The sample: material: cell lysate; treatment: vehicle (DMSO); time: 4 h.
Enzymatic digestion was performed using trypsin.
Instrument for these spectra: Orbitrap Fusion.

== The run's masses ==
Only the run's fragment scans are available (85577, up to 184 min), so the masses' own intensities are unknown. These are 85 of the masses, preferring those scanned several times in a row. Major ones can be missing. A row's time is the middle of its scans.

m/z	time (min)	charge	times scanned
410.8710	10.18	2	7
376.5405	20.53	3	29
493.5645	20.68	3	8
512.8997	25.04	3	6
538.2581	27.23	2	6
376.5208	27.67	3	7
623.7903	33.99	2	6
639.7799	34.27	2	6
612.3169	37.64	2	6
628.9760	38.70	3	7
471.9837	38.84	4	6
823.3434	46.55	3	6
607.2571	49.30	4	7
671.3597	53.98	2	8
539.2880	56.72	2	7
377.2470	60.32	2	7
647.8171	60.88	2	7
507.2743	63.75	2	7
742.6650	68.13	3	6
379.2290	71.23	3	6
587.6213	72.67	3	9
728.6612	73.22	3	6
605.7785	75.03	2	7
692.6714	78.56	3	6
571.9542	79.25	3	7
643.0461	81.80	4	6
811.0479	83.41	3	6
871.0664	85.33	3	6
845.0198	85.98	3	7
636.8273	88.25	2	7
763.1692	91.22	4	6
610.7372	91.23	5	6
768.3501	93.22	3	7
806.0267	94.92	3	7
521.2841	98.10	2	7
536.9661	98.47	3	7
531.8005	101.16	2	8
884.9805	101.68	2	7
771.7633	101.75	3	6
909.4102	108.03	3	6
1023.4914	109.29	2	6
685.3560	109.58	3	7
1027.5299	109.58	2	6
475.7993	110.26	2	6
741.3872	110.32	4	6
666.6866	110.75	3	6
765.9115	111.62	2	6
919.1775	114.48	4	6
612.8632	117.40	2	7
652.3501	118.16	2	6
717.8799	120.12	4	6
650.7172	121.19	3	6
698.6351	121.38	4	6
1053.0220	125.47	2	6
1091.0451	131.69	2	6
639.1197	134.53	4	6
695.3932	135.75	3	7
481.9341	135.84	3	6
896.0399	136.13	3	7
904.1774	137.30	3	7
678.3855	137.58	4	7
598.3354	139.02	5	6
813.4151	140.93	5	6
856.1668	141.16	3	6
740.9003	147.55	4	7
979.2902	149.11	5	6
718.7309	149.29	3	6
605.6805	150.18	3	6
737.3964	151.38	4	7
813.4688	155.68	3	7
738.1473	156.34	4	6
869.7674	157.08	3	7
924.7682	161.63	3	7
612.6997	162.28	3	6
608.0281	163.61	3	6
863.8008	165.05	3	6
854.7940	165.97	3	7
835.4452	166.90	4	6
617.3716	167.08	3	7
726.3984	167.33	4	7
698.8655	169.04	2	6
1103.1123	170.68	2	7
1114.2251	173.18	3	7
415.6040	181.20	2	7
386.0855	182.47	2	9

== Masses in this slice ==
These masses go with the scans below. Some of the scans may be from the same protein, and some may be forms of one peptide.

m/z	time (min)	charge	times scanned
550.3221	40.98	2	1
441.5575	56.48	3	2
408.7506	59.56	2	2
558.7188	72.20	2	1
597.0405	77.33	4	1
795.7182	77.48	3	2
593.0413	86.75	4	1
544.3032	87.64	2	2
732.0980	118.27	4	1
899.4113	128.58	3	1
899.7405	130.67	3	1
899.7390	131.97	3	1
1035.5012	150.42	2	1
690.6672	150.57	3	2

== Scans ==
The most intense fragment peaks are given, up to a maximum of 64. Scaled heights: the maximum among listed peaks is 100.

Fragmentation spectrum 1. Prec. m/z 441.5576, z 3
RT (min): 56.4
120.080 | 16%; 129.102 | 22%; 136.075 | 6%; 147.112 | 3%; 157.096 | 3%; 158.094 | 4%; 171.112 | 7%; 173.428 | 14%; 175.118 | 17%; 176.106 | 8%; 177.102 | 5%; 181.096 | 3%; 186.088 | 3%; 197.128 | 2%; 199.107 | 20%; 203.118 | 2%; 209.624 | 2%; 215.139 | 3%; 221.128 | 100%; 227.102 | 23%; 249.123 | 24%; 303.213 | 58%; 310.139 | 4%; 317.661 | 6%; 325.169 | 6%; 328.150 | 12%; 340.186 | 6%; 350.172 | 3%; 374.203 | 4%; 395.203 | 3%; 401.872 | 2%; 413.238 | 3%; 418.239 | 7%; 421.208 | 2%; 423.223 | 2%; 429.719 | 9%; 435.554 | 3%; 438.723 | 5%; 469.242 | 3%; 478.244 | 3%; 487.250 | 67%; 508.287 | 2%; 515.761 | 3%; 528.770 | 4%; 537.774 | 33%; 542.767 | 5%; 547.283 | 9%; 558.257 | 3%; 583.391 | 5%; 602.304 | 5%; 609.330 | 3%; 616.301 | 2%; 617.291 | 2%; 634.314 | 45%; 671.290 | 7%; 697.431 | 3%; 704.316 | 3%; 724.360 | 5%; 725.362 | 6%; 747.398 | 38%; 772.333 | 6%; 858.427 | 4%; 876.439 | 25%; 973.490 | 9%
Candidates:
#1 TFTPEISEDKR (near certain, 99%)
Source protein: Glycerol kinase (glpK, A0ABV1DC33, Enterocloster hominis)
Marked peaks: 120.080: immonium F, 158.094: y1-NH3, 171.112: internal-TP-CO, 175.118: y1, 181.096: internal-TP-H2O, 199.107: internal-TP, 209.624: y3++, 221.128: a2, 227.102: internal-PE, 249.123: b2, 303.213: y2, 310.139: internal-TPE-H2O, 317.661: y5++, 325.169: y8+++, 328.150: internal-TPE, 340.186: internal-PEI, 350.172: b3, 374.203: y6++, 418.239: y3, 429.719: y7-H2O++, 435.554: prec-H2O+++, 438.723: y7++, 478.244: y8-H2O++, 487.250: y8++, 528.770: y9-H2O++, 537.774: y9++, 547.283: y4, 558.257: b5-H2O, 602.304: y10-H2O++, 616.301: y5-H2O, 617.291: y5-NH3, 634.314: y5, 671.290: internal-PEISED, 747.398: y6, 858.427: y7-H2O, 876.439: y7, 973.490: y8

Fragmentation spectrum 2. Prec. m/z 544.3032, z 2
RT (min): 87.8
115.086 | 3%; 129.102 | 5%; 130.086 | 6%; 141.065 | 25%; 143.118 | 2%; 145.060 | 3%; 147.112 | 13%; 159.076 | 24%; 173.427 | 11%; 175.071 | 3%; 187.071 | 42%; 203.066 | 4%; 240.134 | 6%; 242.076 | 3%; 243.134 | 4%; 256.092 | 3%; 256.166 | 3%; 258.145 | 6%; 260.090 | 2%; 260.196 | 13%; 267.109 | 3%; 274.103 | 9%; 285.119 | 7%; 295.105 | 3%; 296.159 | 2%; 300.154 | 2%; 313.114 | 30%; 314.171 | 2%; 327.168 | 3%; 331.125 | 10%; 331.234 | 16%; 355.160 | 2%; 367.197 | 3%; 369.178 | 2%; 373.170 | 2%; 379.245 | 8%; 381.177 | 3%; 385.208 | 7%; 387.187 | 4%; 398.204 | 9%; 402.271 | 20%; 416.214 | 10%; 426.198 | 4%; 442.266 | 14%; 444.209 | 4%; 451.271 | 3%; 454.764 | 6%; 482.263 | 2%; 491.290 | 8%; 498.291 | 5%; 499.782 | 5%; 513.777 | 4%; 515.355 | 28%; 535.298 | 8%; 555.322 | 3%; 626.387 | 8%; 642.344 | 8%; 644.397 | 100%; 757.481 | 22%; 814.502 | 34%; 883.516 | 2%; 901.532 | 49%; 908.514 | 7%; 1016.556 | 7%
Candidates:
#1 ADSGIELAALK (near certain, 99%)
Source protein: Glycerol kinase (glpK, A0ABV1DC33, Enterocloster hominis)
Marked peaks: 129.102: y1-H2O, 130.086: y1-NH3, 145.060: internal-SG, 147.112: y1, 159.076: a2, 175.071: internal-DS-CO, 187.071: b2, 203.066: internal-DS, 240.134: internal-SGI-H2O, 242.076: internal-DSG-H2O, 243.134: internal-IE, 256.092: b3-H2O, 256.166: internal-LAA, 258.145: internal-SGI, 260.090: internal-DSG, 260.196: y2, 274.103: b3, 296.159: internal-ELA-H2O, 300.154: internal-GIE, 313.114: b4-H2O, 314.171: internal-ELA, 331.125: b4, 331.234: y3, 373.170: internal-DSGI, 379.245: y7++, 385.208: internal-ELAA, 387.187: internal-SGIE, 402.271: y4, 416.214: a5, 426.198: b5-H2O, 442.266: y9-H2O++, 444.209: b5, 451.271: y9++, 499.782: y10-H2O++, 515.355: y5, 535.298: prec-H2O++, 626.387: y6-H2O, 644.397: y6, 757.481: y7, 814.502: y8, 883.516: y9-H2O, 901.532: y9, 1016.556: y10

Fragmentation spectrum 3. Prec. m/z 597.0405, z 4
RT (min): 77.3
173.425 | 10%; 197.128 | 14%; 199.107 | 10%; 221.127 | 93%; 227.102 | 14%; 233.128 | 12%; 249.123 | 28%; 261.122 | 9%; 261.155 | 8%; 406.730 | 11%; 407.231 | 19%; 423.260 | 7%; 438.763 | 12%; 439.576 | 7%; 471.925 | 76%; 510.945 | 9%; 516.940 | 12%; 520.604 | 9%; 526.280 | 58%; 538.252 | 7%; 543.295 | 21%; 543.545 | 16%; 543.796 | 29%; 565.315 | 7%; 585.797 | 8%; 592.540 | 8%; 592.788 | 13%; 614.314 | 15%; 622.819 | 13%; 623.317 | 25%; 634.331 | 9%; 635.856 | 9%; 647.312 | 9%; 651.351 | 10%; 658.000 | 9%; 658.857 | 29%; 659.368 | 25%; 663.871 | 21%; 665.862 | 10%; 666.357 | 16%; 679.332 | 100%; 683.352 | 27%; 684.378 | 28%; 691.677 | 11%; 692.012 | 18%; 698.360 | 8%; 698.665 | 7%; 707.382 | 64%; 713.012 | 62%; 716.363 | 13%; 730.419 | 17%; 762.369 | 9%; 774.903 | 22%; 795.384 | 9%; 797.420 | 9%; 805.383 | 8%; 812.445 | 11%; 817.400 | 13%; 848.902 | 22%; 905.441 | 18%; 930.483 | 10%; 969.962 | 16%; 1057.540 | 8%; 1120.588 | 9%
Compared with scan 1, the neutral mass is about 1062.48 Da heavier. Shared peaks include scan 1's b2. Moved by the same mass, divided by the ion's charge: that scan's y5++ to 848.902 (y14++ here), y8+++ to 679.332 (y17+++ here).
Candidates:
#1 TFTPEISEDKRTEM[Oxidation]VTGWNK (very likely, 90%)
Source protein: Glycerol kinase (glpK, A0ABV1DC33, Enterocloster hominis)
Marked peaks: 221.127: a2, 249.123: b2, 261.155: y2, 592.540: prec-H2O++++, 592.788: prec-NH3++++, 651.351: y11-CH4SO++, 679.332: y17+++, 683.352: y11++, 713.012: y18+++, 805.383: y13++, 848.902: y14++, 969.962: b17++

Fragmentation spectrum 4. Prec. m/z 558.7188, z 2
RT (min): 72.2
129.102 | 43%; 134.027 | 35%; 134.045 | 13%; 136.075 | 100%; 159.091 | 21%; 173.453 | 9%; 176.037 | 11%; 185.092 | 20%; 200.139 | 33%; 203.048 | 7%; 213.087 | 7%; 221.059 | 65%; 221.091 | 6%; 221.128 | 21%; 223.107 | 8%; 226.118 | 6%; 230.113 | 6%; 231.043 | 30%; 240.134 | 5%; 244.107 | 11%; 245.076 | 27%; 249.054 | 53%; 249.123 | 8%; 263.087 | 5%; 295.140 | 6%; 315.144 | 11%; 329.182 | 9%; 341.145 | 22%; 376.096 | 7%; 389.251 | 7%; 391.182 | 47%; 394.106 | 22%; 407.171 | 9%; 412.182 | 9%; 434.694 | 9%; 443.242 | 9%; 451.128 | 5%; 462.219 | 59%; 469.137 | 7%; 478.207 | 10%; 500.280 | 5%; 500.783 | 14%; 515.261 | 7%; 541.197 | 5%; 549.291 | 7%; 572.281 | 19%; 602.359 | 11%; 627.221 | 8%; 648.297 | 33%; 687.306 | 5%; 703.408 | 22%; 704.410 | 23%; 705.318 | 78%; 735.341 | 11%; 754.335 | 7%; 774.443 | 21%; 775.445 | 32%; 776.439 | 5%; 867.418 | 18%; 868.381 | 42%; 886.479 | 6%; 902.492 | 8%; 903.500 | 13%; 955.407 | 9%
Candidates:
#1 C[+58.0055]SYGWAKED (very likely, 90%)
Source protein: Glycerol kinase (glpK, A0ABV1DC33, Enterocloster hominis)
Marked peaks: 134.027: a1, 134.045: y1, 136.075: immonium Y, 159.091: immonium W, 200.139: internal-AK, 221.059: a2, 221.091: internal-YG, 231.043: b2-H2O, 244.107: internal-GW, 245.076: y2-H2O, 249.054: b2, 263.087: y2, 315.144: internal-GWA, 329.182: internal-AKE, 391.182: y3, 394.106: b3-H2O, 407.171: internal-YGW, 434.694: y7++, 443.242: internal-GWAK, 451.128: b4-H2O, 462.219: y4, 469.137: b4, 478.207: y8++, 515.261: internal-WAKE, 648.297: y5, 687.306: y6-H2O, 705.318: y6, 868.381: y7, 955.407: y8

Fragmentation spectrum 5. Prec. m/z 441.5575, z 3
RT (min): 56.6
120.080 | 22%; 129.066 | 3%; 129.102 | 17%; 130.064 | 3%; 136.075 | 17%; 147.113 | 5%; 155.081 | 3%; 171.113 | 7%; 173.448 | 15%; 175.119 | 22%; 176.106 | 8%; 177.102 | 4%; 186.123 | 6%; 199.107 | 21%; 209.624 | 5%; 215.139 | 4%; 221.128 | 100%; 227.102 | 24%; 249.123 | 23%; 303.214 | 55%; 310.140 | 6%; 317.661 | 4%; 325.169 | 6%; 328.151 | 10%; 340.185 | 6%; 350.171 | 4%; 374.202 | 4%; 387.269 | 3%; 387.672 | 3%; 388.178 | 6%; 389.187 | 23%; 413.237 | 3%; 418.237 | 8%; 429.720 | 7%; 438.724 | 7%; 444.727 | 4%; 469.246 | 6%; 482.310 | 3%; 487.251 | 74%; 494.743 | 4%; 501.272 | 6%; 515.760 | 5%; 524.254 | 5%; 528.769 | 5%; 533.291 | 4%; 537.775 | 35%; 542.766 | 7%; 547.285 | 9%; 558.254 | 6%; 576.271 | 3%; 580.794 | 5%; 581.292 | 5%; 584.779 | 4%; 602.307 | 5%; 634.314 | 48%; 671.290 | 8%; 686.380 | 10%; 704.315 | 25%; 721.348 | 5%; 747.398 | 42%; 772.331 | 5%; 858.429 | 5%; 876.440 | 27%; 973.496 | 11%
The same precursor as scan 1 and at about the same time. The peaks in common include that scan's y6, y6++, y7, y7++, y8, y8++, y8+++ and y9++.
Candidates:
#1 TFTPEISEDKR (near certain, 99%)
Source protein: Glycerol kinase (glpK, A0ABV1DC33, Enterocloster hominis)
Marked peaks: 120.080: immonium F, 171.113: internal-TP-CO, 175.119: y1, 199.107: internal-TP, 209.624: y3++, 221.128: a2, 227.102: internal-PE, 249.123: b2, 303.214: y2, 310.140: internal-TPE-H2O, 317.661: y5++, 325.169: y8+++, 328.151: internal-TPE, 340.185: internal-PEI, 350.171: b3, 374.202: y6++, 418.237: y3, 429.720: y7-H2O++, 438.724: y7++, 487.251: y8++, 528.769: y9-H2O++, 537.775: y9++, 547.285: y4, 558.254: b5-H2O, 576.271: b5, 602.307: y10-H2O++, 634.314: y5, 671.290: internal-PEISED, 747.398: y6, 858.429: y7-H2O, 876.440: y7, 973.496: y8

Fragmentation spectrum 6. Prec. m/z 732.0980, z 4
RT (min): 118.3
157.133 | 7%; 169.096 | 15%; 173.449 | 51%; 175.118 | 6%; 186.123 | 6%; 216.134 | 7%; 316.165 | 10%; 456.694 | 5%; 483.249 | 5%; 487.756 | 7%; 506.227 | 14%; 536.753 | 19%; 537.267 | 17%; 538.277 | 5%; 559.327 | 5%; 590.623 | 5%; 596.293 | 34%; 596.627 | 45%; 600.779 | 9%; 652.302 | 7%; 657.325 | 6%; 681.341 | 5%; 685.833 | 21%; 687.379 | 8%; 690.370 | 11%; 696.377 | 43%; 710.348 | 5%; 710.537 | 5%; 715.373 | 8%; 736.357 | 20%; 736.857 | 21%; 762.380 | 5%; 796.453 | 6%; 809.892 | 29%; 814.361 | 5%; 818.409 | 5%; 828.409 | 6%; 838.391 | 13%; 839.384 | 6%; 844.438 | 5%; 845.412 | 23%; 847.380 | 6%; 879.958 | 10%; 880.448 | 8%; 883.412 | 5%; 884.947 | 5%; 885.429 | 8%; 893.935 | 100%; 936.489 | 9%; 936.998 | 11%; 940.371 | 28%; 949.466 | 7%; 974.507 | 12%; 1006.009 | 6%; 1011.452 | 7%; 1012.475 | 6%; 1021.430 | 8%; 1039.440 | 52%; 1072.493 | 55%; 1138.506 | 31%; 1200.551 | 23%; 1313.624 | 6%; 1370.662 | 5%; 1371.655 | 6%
Candidates:
#1 VKDTN[+0.9840]GC[+58.0055]YVVPAFTGLGAPHWDQYAR as its M+1 isotope (very likely, 90%)
Source protein: Glycerol kinase (glpK, A0ABV1DC33, Enterocloster hominis)
Marked peaks: 169.096: internal-PA, 175.118: y1, 316.165: internal-PAF, 536.753: y8++, 596.293: y16+++, 596.627: y16+++ 13C, 600.779: y10++, 652.302: y5, 657.325: y11++, 685.833: y12++, 736.357: y13++, 736.857: y13++ 13C, 809.892: y14++, 838.391: y6, 839.384: b23+++, 845.412: y15++, 885.429: y16-NH3++, 893.935: y16++, 940.371: b8, 1021.430: b9-H2O, 1039.440: b9, 1072.493: y8, 1138.506: b10, 1200.551: y10, 1313.624: y11, 1370.662: y12, 1371.655: y12 13C

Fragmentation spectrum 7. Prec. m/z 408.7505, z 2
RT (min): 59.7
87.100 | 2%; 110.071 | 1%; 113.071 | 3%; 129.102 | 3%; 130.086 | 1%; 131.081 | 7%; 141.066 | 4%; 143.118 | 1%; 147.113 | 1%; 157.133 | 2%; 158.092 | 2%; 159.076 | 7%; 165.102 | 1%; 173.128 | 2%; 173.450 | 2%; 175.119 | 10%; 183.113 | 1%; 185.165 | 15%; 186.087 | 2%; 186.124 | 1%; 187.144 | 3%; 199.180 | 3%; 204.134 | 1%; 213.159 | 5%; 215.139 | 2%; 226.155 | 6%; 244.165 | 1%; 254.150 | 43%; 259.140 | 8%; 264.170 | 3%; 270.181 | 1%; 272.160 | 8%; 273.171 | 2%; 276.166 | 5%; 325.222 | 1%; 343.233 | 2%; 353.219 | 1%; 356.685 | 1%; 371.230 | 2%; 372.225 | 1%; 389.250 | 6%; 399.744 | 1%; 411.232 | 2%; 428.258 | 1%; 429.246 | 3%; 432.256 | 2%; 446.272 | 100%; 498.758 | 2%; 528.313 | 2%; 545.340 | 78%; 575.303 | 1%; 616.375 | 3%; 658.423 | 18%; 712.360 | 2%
Candidates:
#1 GTIVGLTR (toss-up, 50%)
#2 GTIVGITR (toss-up, 50%)
Mass alone cannot separate the I and L versions.
Source protein: Glycerol kinase (glpK, A0ABV1DC33, Enterocloster hominis)
Marked peaks, taking the likeliest candidate: 131.081: a2, 141.066: b2-H2O, 158.092: y1-NH3, 159.076: b2, 175.119: y1, 185.165: internal-IV-CO, 187.144: internal-TI-CO, 213.159: internal-IV, 215.139: internal-TI, 244.165: a3, 254.150: b3-H2O, 259.140: y2-NH3, 264.170: y5-H2O++, 270.181: internal-IVG, 272.160: b3, 273.171: y5++, 276.166: y2, 343.233: a4, 353.219: b4-H2O, 371.230: b4, 372.225: y3-NH3, 389.250: y3, 399.744: prec-H2O++, 428.258: y4-H2O, 429.246: y4-NH3, 446.272: y4, 528.313: y5-NH3, 545.340: y5, 658.423: y6

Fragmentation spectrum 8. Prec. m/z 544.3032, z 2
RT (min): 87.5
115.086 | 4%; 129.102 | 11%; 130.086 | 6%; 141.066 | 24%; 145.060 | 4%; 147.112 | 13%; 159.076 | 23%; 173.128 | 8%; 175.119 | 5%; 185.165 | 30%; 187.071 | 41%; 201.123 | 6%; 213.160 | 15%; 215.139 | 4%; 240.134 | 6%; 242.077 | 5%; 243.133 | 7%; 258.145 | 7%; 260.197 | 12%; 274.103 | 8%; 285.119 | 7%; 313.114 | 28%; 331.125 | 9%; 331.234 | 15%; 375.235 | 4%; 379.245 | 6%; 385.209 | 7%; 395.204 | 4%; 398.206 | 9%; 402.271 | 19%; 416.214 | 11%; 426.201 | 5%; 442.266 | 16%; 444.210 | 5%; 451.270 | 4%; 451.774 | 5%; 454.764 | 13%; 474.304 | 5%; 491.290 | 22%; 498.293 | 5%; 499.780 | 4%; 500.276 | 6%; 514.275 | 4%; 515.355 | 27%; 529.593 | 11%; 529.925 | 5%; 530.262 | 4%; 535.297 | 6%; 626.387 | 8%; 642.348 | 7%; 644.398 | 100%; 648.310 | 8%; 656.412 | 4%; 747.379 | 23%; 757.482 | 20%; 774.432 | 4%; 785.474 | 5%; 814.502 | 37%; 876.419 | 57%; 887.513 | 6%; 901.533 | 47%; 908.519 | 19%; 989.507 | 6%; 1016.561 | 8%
The same precursor as scan 2 and at about the same time. The peaks in common include scan 2's y5, y6, y7, y7++, y8, y9, y9++ and y10.
Candidates:
#1 ADSGIELAALK (near certain, 99%)
Source protein: Glycerol kinase (glpK, A0ABV1DC33, Enterocloster hominis)
Marked peaks: 129.102: y1-H2O, 130.086: y1-NH3, 145.060: internal-SG, 147.112: y1, 159.076: a2, 187.071: b2, 215.139: internal-IE-CO, 240.134: internal-SGI-H2O, 243.133: internal-IE, 258.145: internal-SGI, 260.197: y2, 274.103: b3, 313.114: b4-H2O, 331.125: b4, 331.234: y3, 379.245: y7++, 385.209: internal-ELAA, 402.271: y4, 416.214: a5, 426.201: b5-H2O, 442.266: y9-H2O++, 444.210: b5, 451.270: y9++, 451.774: y9++ 13C, 499.780: y10-H2O++, 500.276: y10-NH3++, 515.355: y5, 535.297: prec-H2O++, 626.387: y6-H2O, 644.398: y6, 757.482: y7, 814.502: y8, 901.533: y9, 1016.561: y10

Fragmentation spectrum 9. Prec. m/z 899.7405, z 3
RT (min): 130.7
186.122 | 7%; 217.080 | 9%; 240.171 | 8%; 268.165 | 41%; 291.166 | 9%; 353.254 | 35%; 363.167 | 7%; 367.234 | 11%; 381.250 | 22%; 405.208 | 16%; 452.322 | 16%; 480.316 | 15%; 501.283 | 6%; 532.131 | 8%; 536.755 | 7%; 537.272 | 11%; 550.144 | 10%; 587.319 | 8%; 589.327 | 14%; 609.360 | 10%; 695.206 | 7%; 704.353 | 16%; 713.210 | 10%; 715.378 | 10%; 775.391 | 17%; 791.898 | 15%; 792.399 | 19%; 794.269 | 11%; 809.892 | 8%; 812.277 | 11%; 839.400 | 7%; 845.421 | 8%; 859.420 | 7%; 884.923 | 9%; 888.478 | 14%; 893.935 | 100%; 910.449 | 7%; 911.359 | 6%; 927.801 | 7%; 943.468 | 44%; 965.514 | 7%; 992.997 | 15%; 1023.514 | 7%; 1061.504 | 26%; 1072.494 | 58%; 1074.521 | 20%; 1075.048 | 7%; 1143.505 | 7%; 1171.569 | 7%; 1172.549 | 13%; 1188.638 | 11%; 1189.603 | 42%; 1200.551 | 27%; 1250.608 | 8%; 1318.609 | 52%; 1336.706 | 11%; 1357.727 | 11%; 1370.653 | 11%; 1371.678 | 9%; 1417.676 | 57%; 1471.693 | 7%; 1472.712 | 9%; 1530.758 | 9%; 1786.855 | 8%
Candidates:
#1 DTN[+0.9840]GC[+58.0055]YVVPAFTGLGAPHWDQYAR (very likely, 90%)
Source protein: Glycerol kinase (glpK, A0ABV1DC33, Enterocloster hominis)
Marked peaks: 217.080: b2, 268.165: internal-VPA, 363.167: internal-QYA, 367.234: internal-VVPA, 532.131: b5-H2O, 536.755: y8++, 537.272: y4, 550.144: b5, 587.319: internal-PAFTGL, 695.206: b6-H2O, 713.210: b6, 794.269: b7-H2O, 809.892: y14++, 812.277: b7, 845.421: y15++, 884.923: y16-H2O++, 893.935: y16++, 911.359: b8, 943.468: y17++, 992.997: y18++, 1072.494: y8, 1074.521: y19++, 1200.551: y10, 1370.653: y12, 1471.693: y13, 1786.855: y16

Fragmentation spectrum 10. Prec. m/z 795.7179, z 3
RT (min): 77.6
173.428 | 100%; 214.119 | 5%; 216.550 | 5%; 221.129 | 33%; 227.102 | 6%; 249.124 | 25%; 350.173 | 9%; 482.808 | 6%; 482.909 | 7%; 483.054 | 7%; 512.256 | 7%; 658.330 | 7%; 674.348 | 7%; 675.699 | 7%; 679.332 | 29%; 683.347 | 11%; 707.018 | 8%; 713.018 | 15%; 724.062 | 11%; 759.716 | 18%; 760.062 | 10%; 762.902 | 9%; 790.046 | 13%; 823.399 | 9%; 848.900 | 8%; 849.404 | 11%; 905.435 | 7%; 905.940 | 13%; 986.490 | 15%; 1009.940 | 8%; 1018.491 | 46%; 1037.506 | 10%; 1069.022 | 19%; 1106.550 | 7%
The same neutral mass as scan 3, in a different charge state and at about the same time. The peaks in common include that scan's b2, y11++, y14++, y17+++ and y18+++.
Candidates:
#1 TFTPEISEDKRTEM[Oxidation]VTGWNK (very likely, 90%)
Source protein: Glycerol kinase (glpK, A0ABV1DC33, Enterocloster hominis)
Marked peaks: 221.129: a2, 249.124: b2, 350.173: b3, 674.348: y11-H2O++, 679.332: y17+++, 683.347: y11++, 713.018: y18+++, 790.046: prec-NH3+++, 848.900: y14++, 849.404: y14++ 13C, 905.435: b8, 986.490: y17-CH4SO++, 1018.491: y17++, 1069.022: y18++

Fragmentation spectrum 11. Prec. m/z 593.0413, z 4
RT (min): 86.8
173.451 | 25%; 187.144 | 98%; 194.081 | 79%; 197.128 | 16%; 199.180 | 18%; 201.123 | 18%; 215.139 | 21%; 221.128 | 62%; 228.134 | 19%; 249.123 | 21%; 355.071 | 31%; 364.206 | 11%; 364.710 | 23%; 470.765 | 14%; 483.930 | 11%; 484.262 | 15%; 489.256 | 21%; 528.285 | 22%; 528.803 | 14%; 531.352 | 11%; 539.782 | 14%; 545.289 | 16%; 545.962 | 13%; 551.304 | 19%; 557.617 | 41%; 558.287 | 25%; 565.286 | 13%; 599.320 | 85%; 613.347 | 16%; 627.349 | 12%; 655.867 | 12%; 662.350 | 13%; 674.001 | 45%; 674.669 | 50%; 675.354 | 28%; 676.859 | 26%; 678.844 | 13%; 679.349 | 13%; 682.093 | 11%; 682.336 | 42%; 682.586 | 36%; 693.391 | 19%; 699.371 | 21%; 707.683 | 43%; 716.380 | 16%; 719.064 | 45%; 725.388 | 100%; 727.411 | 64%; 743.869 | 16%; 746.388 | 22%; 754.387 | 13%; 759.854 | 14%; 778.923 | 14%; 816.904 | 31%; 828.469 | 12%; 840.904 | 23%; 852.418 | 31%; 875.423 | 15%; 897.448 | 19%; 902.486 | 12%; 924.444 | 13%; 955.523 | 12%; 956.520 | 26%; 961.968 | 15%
Against scan 10, the neutral mass is about 16.00 Da lighter. Recurring here: that scan's b2. Moved by the same mass, divided by the ion's charge: that scan's y11++ to 675.354, y14++ to 840.904, y17+++ to 674.001, y18+++ to 707.683.
Candidates:
#1 TFTPEISEDKRTEMVTGWNK (very likely, 90%)
Source protein: Glycerol kinase (glpK, A0ABV1DC33, Enterocloster hominis)
Marked peaks: 221.128: a2, 249.123: b2, 674.001: y17+++, 675.354: y11++, 707.683: y18+++, 840.904: y14++, 897.448: y15++, 924.444: b16-H2O++, 961.968: b17++

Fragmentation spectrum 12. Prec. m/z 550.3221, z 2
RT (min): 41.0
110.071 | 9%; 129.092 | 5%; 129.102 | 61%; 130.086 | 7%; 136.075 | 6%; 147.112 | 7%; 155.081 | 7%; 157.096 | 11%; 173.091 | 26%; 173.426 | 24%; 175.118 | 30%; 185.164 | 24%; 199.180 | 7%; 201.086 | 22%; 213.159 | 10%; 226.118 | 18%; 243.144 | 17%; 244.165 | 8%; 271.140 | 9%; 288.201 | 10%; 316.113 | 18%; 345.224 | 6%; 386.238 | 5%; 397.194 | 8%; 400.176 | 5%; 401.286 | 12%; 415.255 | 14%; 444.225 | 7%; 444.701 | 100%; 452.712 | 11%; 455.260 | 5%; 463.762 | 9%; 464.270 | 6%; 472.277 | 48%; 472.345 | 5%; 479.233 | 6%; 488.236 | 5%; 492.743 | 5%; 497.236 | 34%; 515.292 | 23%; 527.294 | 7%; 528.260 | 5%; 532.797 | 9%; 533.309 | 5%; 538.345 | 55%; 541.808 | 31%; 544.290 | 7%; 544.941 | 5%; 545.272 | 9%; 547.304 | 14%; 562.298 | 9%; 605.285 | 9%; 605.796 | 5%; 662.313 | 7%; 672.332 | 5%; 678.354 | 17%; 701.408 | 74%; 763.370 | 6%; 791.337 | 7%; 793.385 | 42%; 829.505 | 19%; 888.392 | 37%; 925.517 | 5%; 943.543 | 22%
Candidates:
#1 GVNKYHIIR (near certain, 99%)
Source protein: Glycerol kinase (glpK, A0ABV1DC33, Enterocloster hominis)
Marked peaks: 110.071: immonium H, 129.102: a2, 136.075: immonium Y, 157.096: b2, 175.118: y1, 243.144: a3, 271.140: b3, 288.201: y2, 401.286: y3, 415.255: y6++, 463.762: y7-NH3++, 472.277: y7++, 527.294: internal-YHII, 538.345: y4, 541.808: prec-NH3++, 544.290: b5-H2O, 545.272: b5-NH3, 562.298: b5, 701.408: y5, 829.505: y6, 925.517: b8, 943.543: y7

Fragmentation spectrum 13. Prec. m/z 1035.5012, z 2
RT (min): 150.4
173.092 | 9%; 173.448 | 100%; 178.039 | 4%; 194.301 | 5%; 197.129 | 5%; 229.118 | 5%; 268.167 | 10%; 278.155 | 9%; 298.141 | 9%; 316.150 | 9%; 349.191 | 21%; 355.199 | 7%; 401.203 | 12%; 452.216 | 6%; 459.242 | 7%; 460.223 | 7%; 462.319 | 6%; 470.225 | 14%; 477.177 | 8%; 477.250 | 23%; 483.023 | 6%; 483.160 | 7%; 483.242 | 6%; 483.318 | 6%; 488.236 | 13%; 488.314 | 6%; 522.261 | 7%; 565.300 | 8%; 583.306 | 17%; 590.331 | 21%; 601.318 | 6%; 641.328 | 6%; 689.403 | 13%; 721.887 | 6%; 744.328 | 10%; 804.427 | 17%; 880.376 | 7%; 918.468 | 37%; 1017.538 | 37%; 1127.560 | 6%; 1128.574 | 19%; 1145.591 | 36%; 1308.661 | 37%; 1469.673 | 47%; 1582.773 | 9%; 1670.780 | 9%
Candidates:
#1 ATLDSLC[+58.0055]YQVNDVLQAMK (very likely, 90%)
Source protein: Glycerol kinase (glpK, A0ABV1DC33, Enterocloster hominis)
Marked peaks: 173.092: b2, 229.118: internal-LD, 268.167: b3-H2O, 278.155: y2, 298.141: internal-LDS-H2O, 316.150: internal-LDS, 349.191: y3, 401.203: b4, 460.223: y4-NH3, 470.225: b5-H2O, 477.250: y4, 488.236: b5, 583.306: b6-H2O, 590.331: y5, 601.318: b6, 689.403: y6, 744.328: b7-H2O, 804.427: y7, 918.468: y8, 1017.538: y9, 1128.574: y10-NH3, 1145.591: y10, 1308.661: y11, 1469.673: y12, 1582.773: y13

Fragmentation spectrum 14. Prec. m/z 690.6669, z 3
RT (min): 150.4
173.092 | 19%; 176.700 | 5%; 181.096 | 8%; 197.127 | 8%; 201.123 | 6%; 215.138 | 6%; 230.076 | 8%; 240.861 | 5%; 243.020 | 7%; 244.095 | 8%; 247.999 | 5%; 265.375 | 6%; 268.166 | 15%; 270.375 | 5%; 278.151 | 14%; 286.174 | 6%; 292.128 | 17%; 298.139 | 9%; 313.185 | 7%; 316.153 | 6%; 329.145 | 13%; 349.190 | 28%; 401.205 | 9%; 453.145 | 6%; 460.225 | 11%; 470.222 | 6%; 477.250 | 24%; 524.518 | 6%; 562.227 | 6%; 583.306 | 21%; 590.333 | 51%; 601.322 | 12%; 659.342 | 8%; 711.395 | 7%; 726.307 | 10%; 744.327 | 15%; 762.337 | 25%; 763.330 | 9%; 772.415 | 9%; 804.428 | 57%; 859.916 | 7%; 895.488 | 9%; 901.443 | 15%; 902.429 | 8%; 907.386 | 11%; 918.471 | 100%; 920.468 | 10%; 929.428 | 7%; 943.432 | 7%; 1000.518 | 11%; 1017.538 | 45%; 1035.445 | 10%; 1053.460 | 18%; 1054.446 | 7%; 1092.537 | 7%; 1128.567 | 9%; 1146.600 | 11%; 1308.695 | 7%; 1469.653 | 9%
The same neutral mass as scan 13, in a different charge state and at about the same time. The peaks in common include scan 13's y2, y3, y4, y5, y7, y8, y9 and y12.
Candidates:
#1 ATLDSLC[+58.0055]YQVNDVLQAMK (very likely, 90%)
Source protein: Glycerol kinase (glpK, A0ABV1DC33, Enterocloster hominis)
Marked peaks: 173.092: b2, 197.127: internal-TL-H2O, 201.123: internal-SL, 215.138: internal-TL, 230.076: internal-ND, 268.166: b3-H2O, 278.151: y2, 286.174: b3, 292.128: internal-YQ, 298.139: internal-LDS-H2O, 313.185: internal-LQA, 316.153: internal-LDS, 329.145: internal-VND, 349.190: y3, 401.205: b4, 453.145: internal-C[+58.0055]YQ, 460.225: y4-NH3, 470.222: b5-H2O, 477.250: y4, 583.306: b6-H2O, 590.333: y5, 601.322: b6, 744.327: b7-H2O, 762.337: b7, 804.428: y7, 901.443: y8-NH3, 907.386: b8-H2O, 918.471: y8, 1000.518: y9-NH3, 1017.538: y9, 1035.445: b9-H2O, 1053.460: b9, 1128.567: y10-NH3, 1469.653: y12

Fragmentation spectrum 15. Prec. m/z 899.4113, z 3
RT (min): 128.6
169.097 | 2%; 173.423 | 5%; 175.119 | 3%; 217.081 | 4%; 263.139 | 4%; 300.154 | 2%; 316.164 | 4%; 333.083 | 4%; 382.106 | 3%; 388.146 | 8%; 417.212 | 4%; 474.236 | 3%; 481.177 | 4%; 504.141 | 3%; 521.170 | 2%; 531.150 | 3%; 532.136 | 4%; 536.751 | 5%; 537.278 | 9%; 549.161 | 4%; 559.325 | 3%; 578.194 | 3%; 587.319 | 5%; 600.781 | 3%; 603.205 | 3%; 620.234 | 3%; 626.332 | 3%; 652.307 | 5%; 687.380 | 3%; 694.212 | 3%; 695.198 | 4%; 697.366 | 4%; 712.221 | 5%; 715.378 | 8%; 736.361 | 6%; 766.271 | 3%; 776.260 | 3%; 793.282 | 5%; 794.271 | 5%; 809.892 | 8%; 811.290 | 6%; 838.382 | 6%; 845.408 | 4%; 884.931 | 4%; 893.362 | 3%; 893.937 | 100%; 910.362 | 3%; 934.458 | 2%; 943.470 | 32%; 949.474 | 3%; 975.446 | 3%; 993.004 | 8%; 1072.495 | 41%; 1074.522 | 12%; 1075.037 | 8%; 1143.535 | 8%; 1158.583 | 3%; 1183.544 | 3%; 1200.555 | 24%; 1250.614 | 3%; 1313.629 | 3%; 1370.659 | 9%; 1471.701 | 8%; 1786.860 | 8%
Compared with scan 9, the neutral mass is about 0.99 Da lighter. Shared peaks include that scan's y12, y13, y14++, y15++, y16, y16++, y17++ and y18++. Shifted by that mass: scan 9's b5 to 549.161, b6 to 712.221, b7 to 811.290, b8 to 910.362.
Candidates:
#1 DTNGC[+58.0055]YVVPAFTGLGAPHWDQYAR (very likely, 90%)
Source protein: Glycerol kinase (glpK, A0ABV1DC33, Enterocloster hominis)
Marked peaks: 169.097: internal-PA, 175.119: y1, 217.081: b2, 263.139: internal-YV, 316.164: internal-PAF, 333.083: internal-NGC[+58.0055], 382.106: internal-GC[+58.0055]Y, 388.146: b4, 417.212: internal-PAFT, 474.236: internal-PAFTG, 481.177: internal-GC[+58.0055]YV, 531.150: b5-H2O, 532.136: b5-NH3, 536.751: y8++, 537.278: y4, 549.161: b5, 587.319: internal-PAFTGL, 600.781: y10++, 652.307: y5, 694.212: b6-H2O, 695.198: b6-NH3, 712.221: b6, 736.361: y13++, 793.282: b7-H2O, 794.271: b7-NH3, 809.892: y14++, 811.290: b7, 838.382: y6, 845.408: y15++, 884.931: y16-H2O++, 893.937: y16++, 910.362: b8, 934.458: y17-H2O++, 943.470: y17++, 975.446: y7, 993.004: y18++, 1072.495: y8, 1143.535: y9, 1183.544: y21++, 1200.555: y10, 1313.629: y11, 1370.659: y12, 1471.701: y13, 1786.860: y16

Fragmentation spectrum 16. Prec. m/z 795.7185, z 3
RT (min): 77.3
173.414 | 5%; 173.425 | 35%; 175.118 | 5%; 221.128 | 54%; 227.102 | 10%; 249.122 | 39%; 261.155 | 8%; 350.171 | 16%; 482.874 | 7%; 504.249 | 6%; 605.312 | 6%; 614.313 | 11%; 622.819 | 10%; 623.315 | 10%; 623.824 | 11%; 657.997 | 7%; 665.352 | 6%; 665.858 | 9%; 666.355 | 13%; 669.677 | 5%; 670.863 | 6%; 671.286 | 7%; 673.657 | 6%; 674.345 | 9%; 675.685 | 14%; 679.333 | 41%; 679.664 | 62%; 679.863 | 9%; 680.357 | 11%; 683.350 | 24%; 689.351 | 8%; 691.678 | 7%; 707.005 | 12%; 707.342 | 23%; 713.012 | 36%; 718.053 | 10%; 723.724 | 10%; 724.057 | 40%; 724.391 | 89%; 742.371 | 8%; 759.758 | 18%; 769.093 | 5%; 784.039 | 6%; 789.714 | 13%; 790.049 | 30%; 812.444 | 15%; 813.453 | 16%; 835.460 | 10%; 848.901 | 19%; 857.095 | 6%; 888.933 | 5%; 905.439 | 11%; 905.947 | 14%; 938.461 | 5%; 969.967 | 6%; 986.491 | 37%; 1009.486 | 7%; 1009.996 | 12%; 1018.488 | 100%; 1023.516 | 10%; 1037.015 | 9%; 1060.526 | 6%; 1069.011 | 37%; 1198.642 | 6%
Same neutral mass as scan 3, at another charge and at about the same time. Shared peaks include that scan's b2, b17++, y2, y11++, y14++, y17+++ and y18+++.
Candidates:
#1 TFTPEISEDKRTEM[Oxidation]VTGWNK (very likely, 90%)
Source protein: Glycerol kinase (glpK, A0ABV1DC33, Enterocloster hominis)
Marked peaks: 221.128: a2, 249.122: b2, 261.155: y2, 350.171: b3, 504.249: y4, 605.312: y5, 671.286: internal-PEISED, 674.345: y11-H2O++, 679.333: y17+++, 679.664: y17+++ 13C, 683.350: y11++, 689.351: b6, 713.012: y18+++, 789.714: prec-H2O+++, 790.049: prec-NH3+++, 848.901: y14++, 905.439: b8, 969.967: b17++, 986.491: y17-CH4SO++, 1009.486: y17-H2O++, 1009.996: y17-H2O++ 13C, 1018.488: y17++, 1037.015: y18-CH4SO++, 1069.011: y18++

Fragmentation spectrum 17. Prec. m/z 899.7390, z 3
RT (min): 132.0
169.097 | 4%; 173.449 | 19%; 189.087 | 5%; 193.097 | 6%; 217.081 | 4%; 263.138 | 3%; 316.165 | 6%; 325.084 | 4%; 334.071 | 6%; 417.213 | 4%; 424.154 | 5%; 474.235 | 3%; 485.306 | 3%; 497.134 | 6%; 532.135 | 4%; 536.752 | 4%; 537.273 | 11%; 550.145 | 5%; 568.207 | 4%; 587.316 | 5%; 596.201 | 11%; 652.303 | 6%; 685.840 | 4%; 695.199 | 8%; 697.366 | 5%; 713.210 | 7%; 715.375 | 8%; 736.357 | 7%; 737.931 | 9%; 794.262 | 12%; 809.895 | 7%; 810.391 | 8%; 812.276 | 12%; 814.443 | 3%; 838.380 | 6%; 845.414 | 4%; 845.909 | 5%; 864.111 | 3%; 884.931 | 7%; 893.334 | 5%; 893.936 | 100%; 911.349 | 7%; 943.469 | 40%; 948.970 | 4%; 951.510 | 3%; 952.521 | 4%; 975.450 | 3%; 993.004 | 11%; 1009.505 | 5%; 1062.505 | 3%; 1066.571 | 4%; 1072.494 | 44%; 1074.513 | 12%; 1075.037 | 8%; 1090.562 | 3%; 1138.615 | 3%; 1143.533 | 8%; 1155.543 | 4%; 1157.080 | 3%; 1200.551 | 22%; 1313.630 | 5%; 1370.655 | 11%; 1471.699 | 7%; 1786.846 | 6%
The same precursor as scan 9. Recurring here: that scan's y12, y13, y14++, y15++, y16, y16++, y17++ and y18++.
Candidates:
#1 DTN[+0.9840]GC[+58.0055]YVVPAFTGLGAPHWDQYAR (very likely, 85%)
Source protein: Glycerol kinase (glpK, A0ABV1DC33, Enterocloster hominis)
Marked peaks: 169.097: internal-PA, 189.087: a2, 217.081: b2, 263.138: internal-YV, 316.165: internal-PAF, 325.084: internal-C[+58.0055]Y, 334.071: internal-N[+0.9840]GC[+58.0055], 417.213: internal-PAFT, 424.154: internal-C[+58.0055]YV, 474.235: internal-PAFTG, 497.134: internal-N[+0.9840]GC[+58.0055]Y, 532.135: b5-H2O, 536.752: y8++, 537.273: y4, 550.145: b5, 587.316: internal-PAFTGL, 652.303: y5, 685.840: y12++, 695.199: b6-H2O, 713.210: b6, 736.357: y13++, 794.262: b7-H2O, 809.895: y14++, 810.391: y14++ 13C, 812.276: b7, 838.380: y6, 845.414: y15++, 845.909: y15++ 13C, 884.931: y16-H2O++, 893.334: b8-H2O, 893.936: y16++, 911.349: b8, 943.469: y17++, 975.450: y7, 993.004: y18++, 1072.494: y8, 1143.533: y9, 1200.551: y10, 1313.630: y11, 1370.655: y12, 1471.699: y13, 1786.846: y16

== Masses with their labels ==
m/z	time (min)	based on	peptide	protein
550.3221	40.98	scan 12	GVNKYHIIR	glpK
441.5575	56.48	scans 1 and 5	TFTPEISEDKR	glpK
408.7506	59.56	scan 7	GTIVGLTR (I or L uncertain)	glpK
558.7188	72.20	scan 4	C[+58.0055]SYGWAKED	glpK
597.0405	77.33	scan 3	TFTPEISEDKRTEM[Oxidation]VTGWNK	glpK
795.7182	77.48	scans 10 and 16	TFTPEISEDKRTEM[Oxidation]VTGWNK	glpK
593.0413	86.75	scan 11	TFTPEISEDKRTEMVTGWNK	glpK
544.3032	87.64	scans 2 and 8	ADSGIELAALK	glpK
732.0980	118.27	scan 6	VKDTN[+0.9840]GC[+58.0055]YVVPAFTGLGAPHWDQYAR as its M+1 isotope	glpK
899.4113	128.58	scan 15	DTNGC[+58.0055]YVVPAFTGLGAPHWDQYAR	glpK
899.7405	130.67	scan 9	DTN[+0.9840]GC[+58.0055]YVVPAFTGLGAPHWDQYAR	glpK
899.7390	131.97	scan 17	DTN[+0.9840]GC[+58.0055]YVVPAFTGLGAPHWDQYAR	glpK
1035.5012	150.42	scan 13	ATLDSLC[+58.0055]YQVNDVLQAMK	glpK
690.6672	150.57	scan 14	ATLDSLC[+58.0055]YQVNDVLQAMK	glpK

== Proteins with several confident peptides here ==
- Scans 1, 2, 3, 4, 5, 6, 7, 8, 9, 10, 11, 12, 13, 14, 15, 16 and 17: 9 peptides of Glycerol kinase (glpK, A0ABV1DC33, Enterocloster hominis). These scans cover residues 334-405, 467-486 and 490-498 of its 498 residues.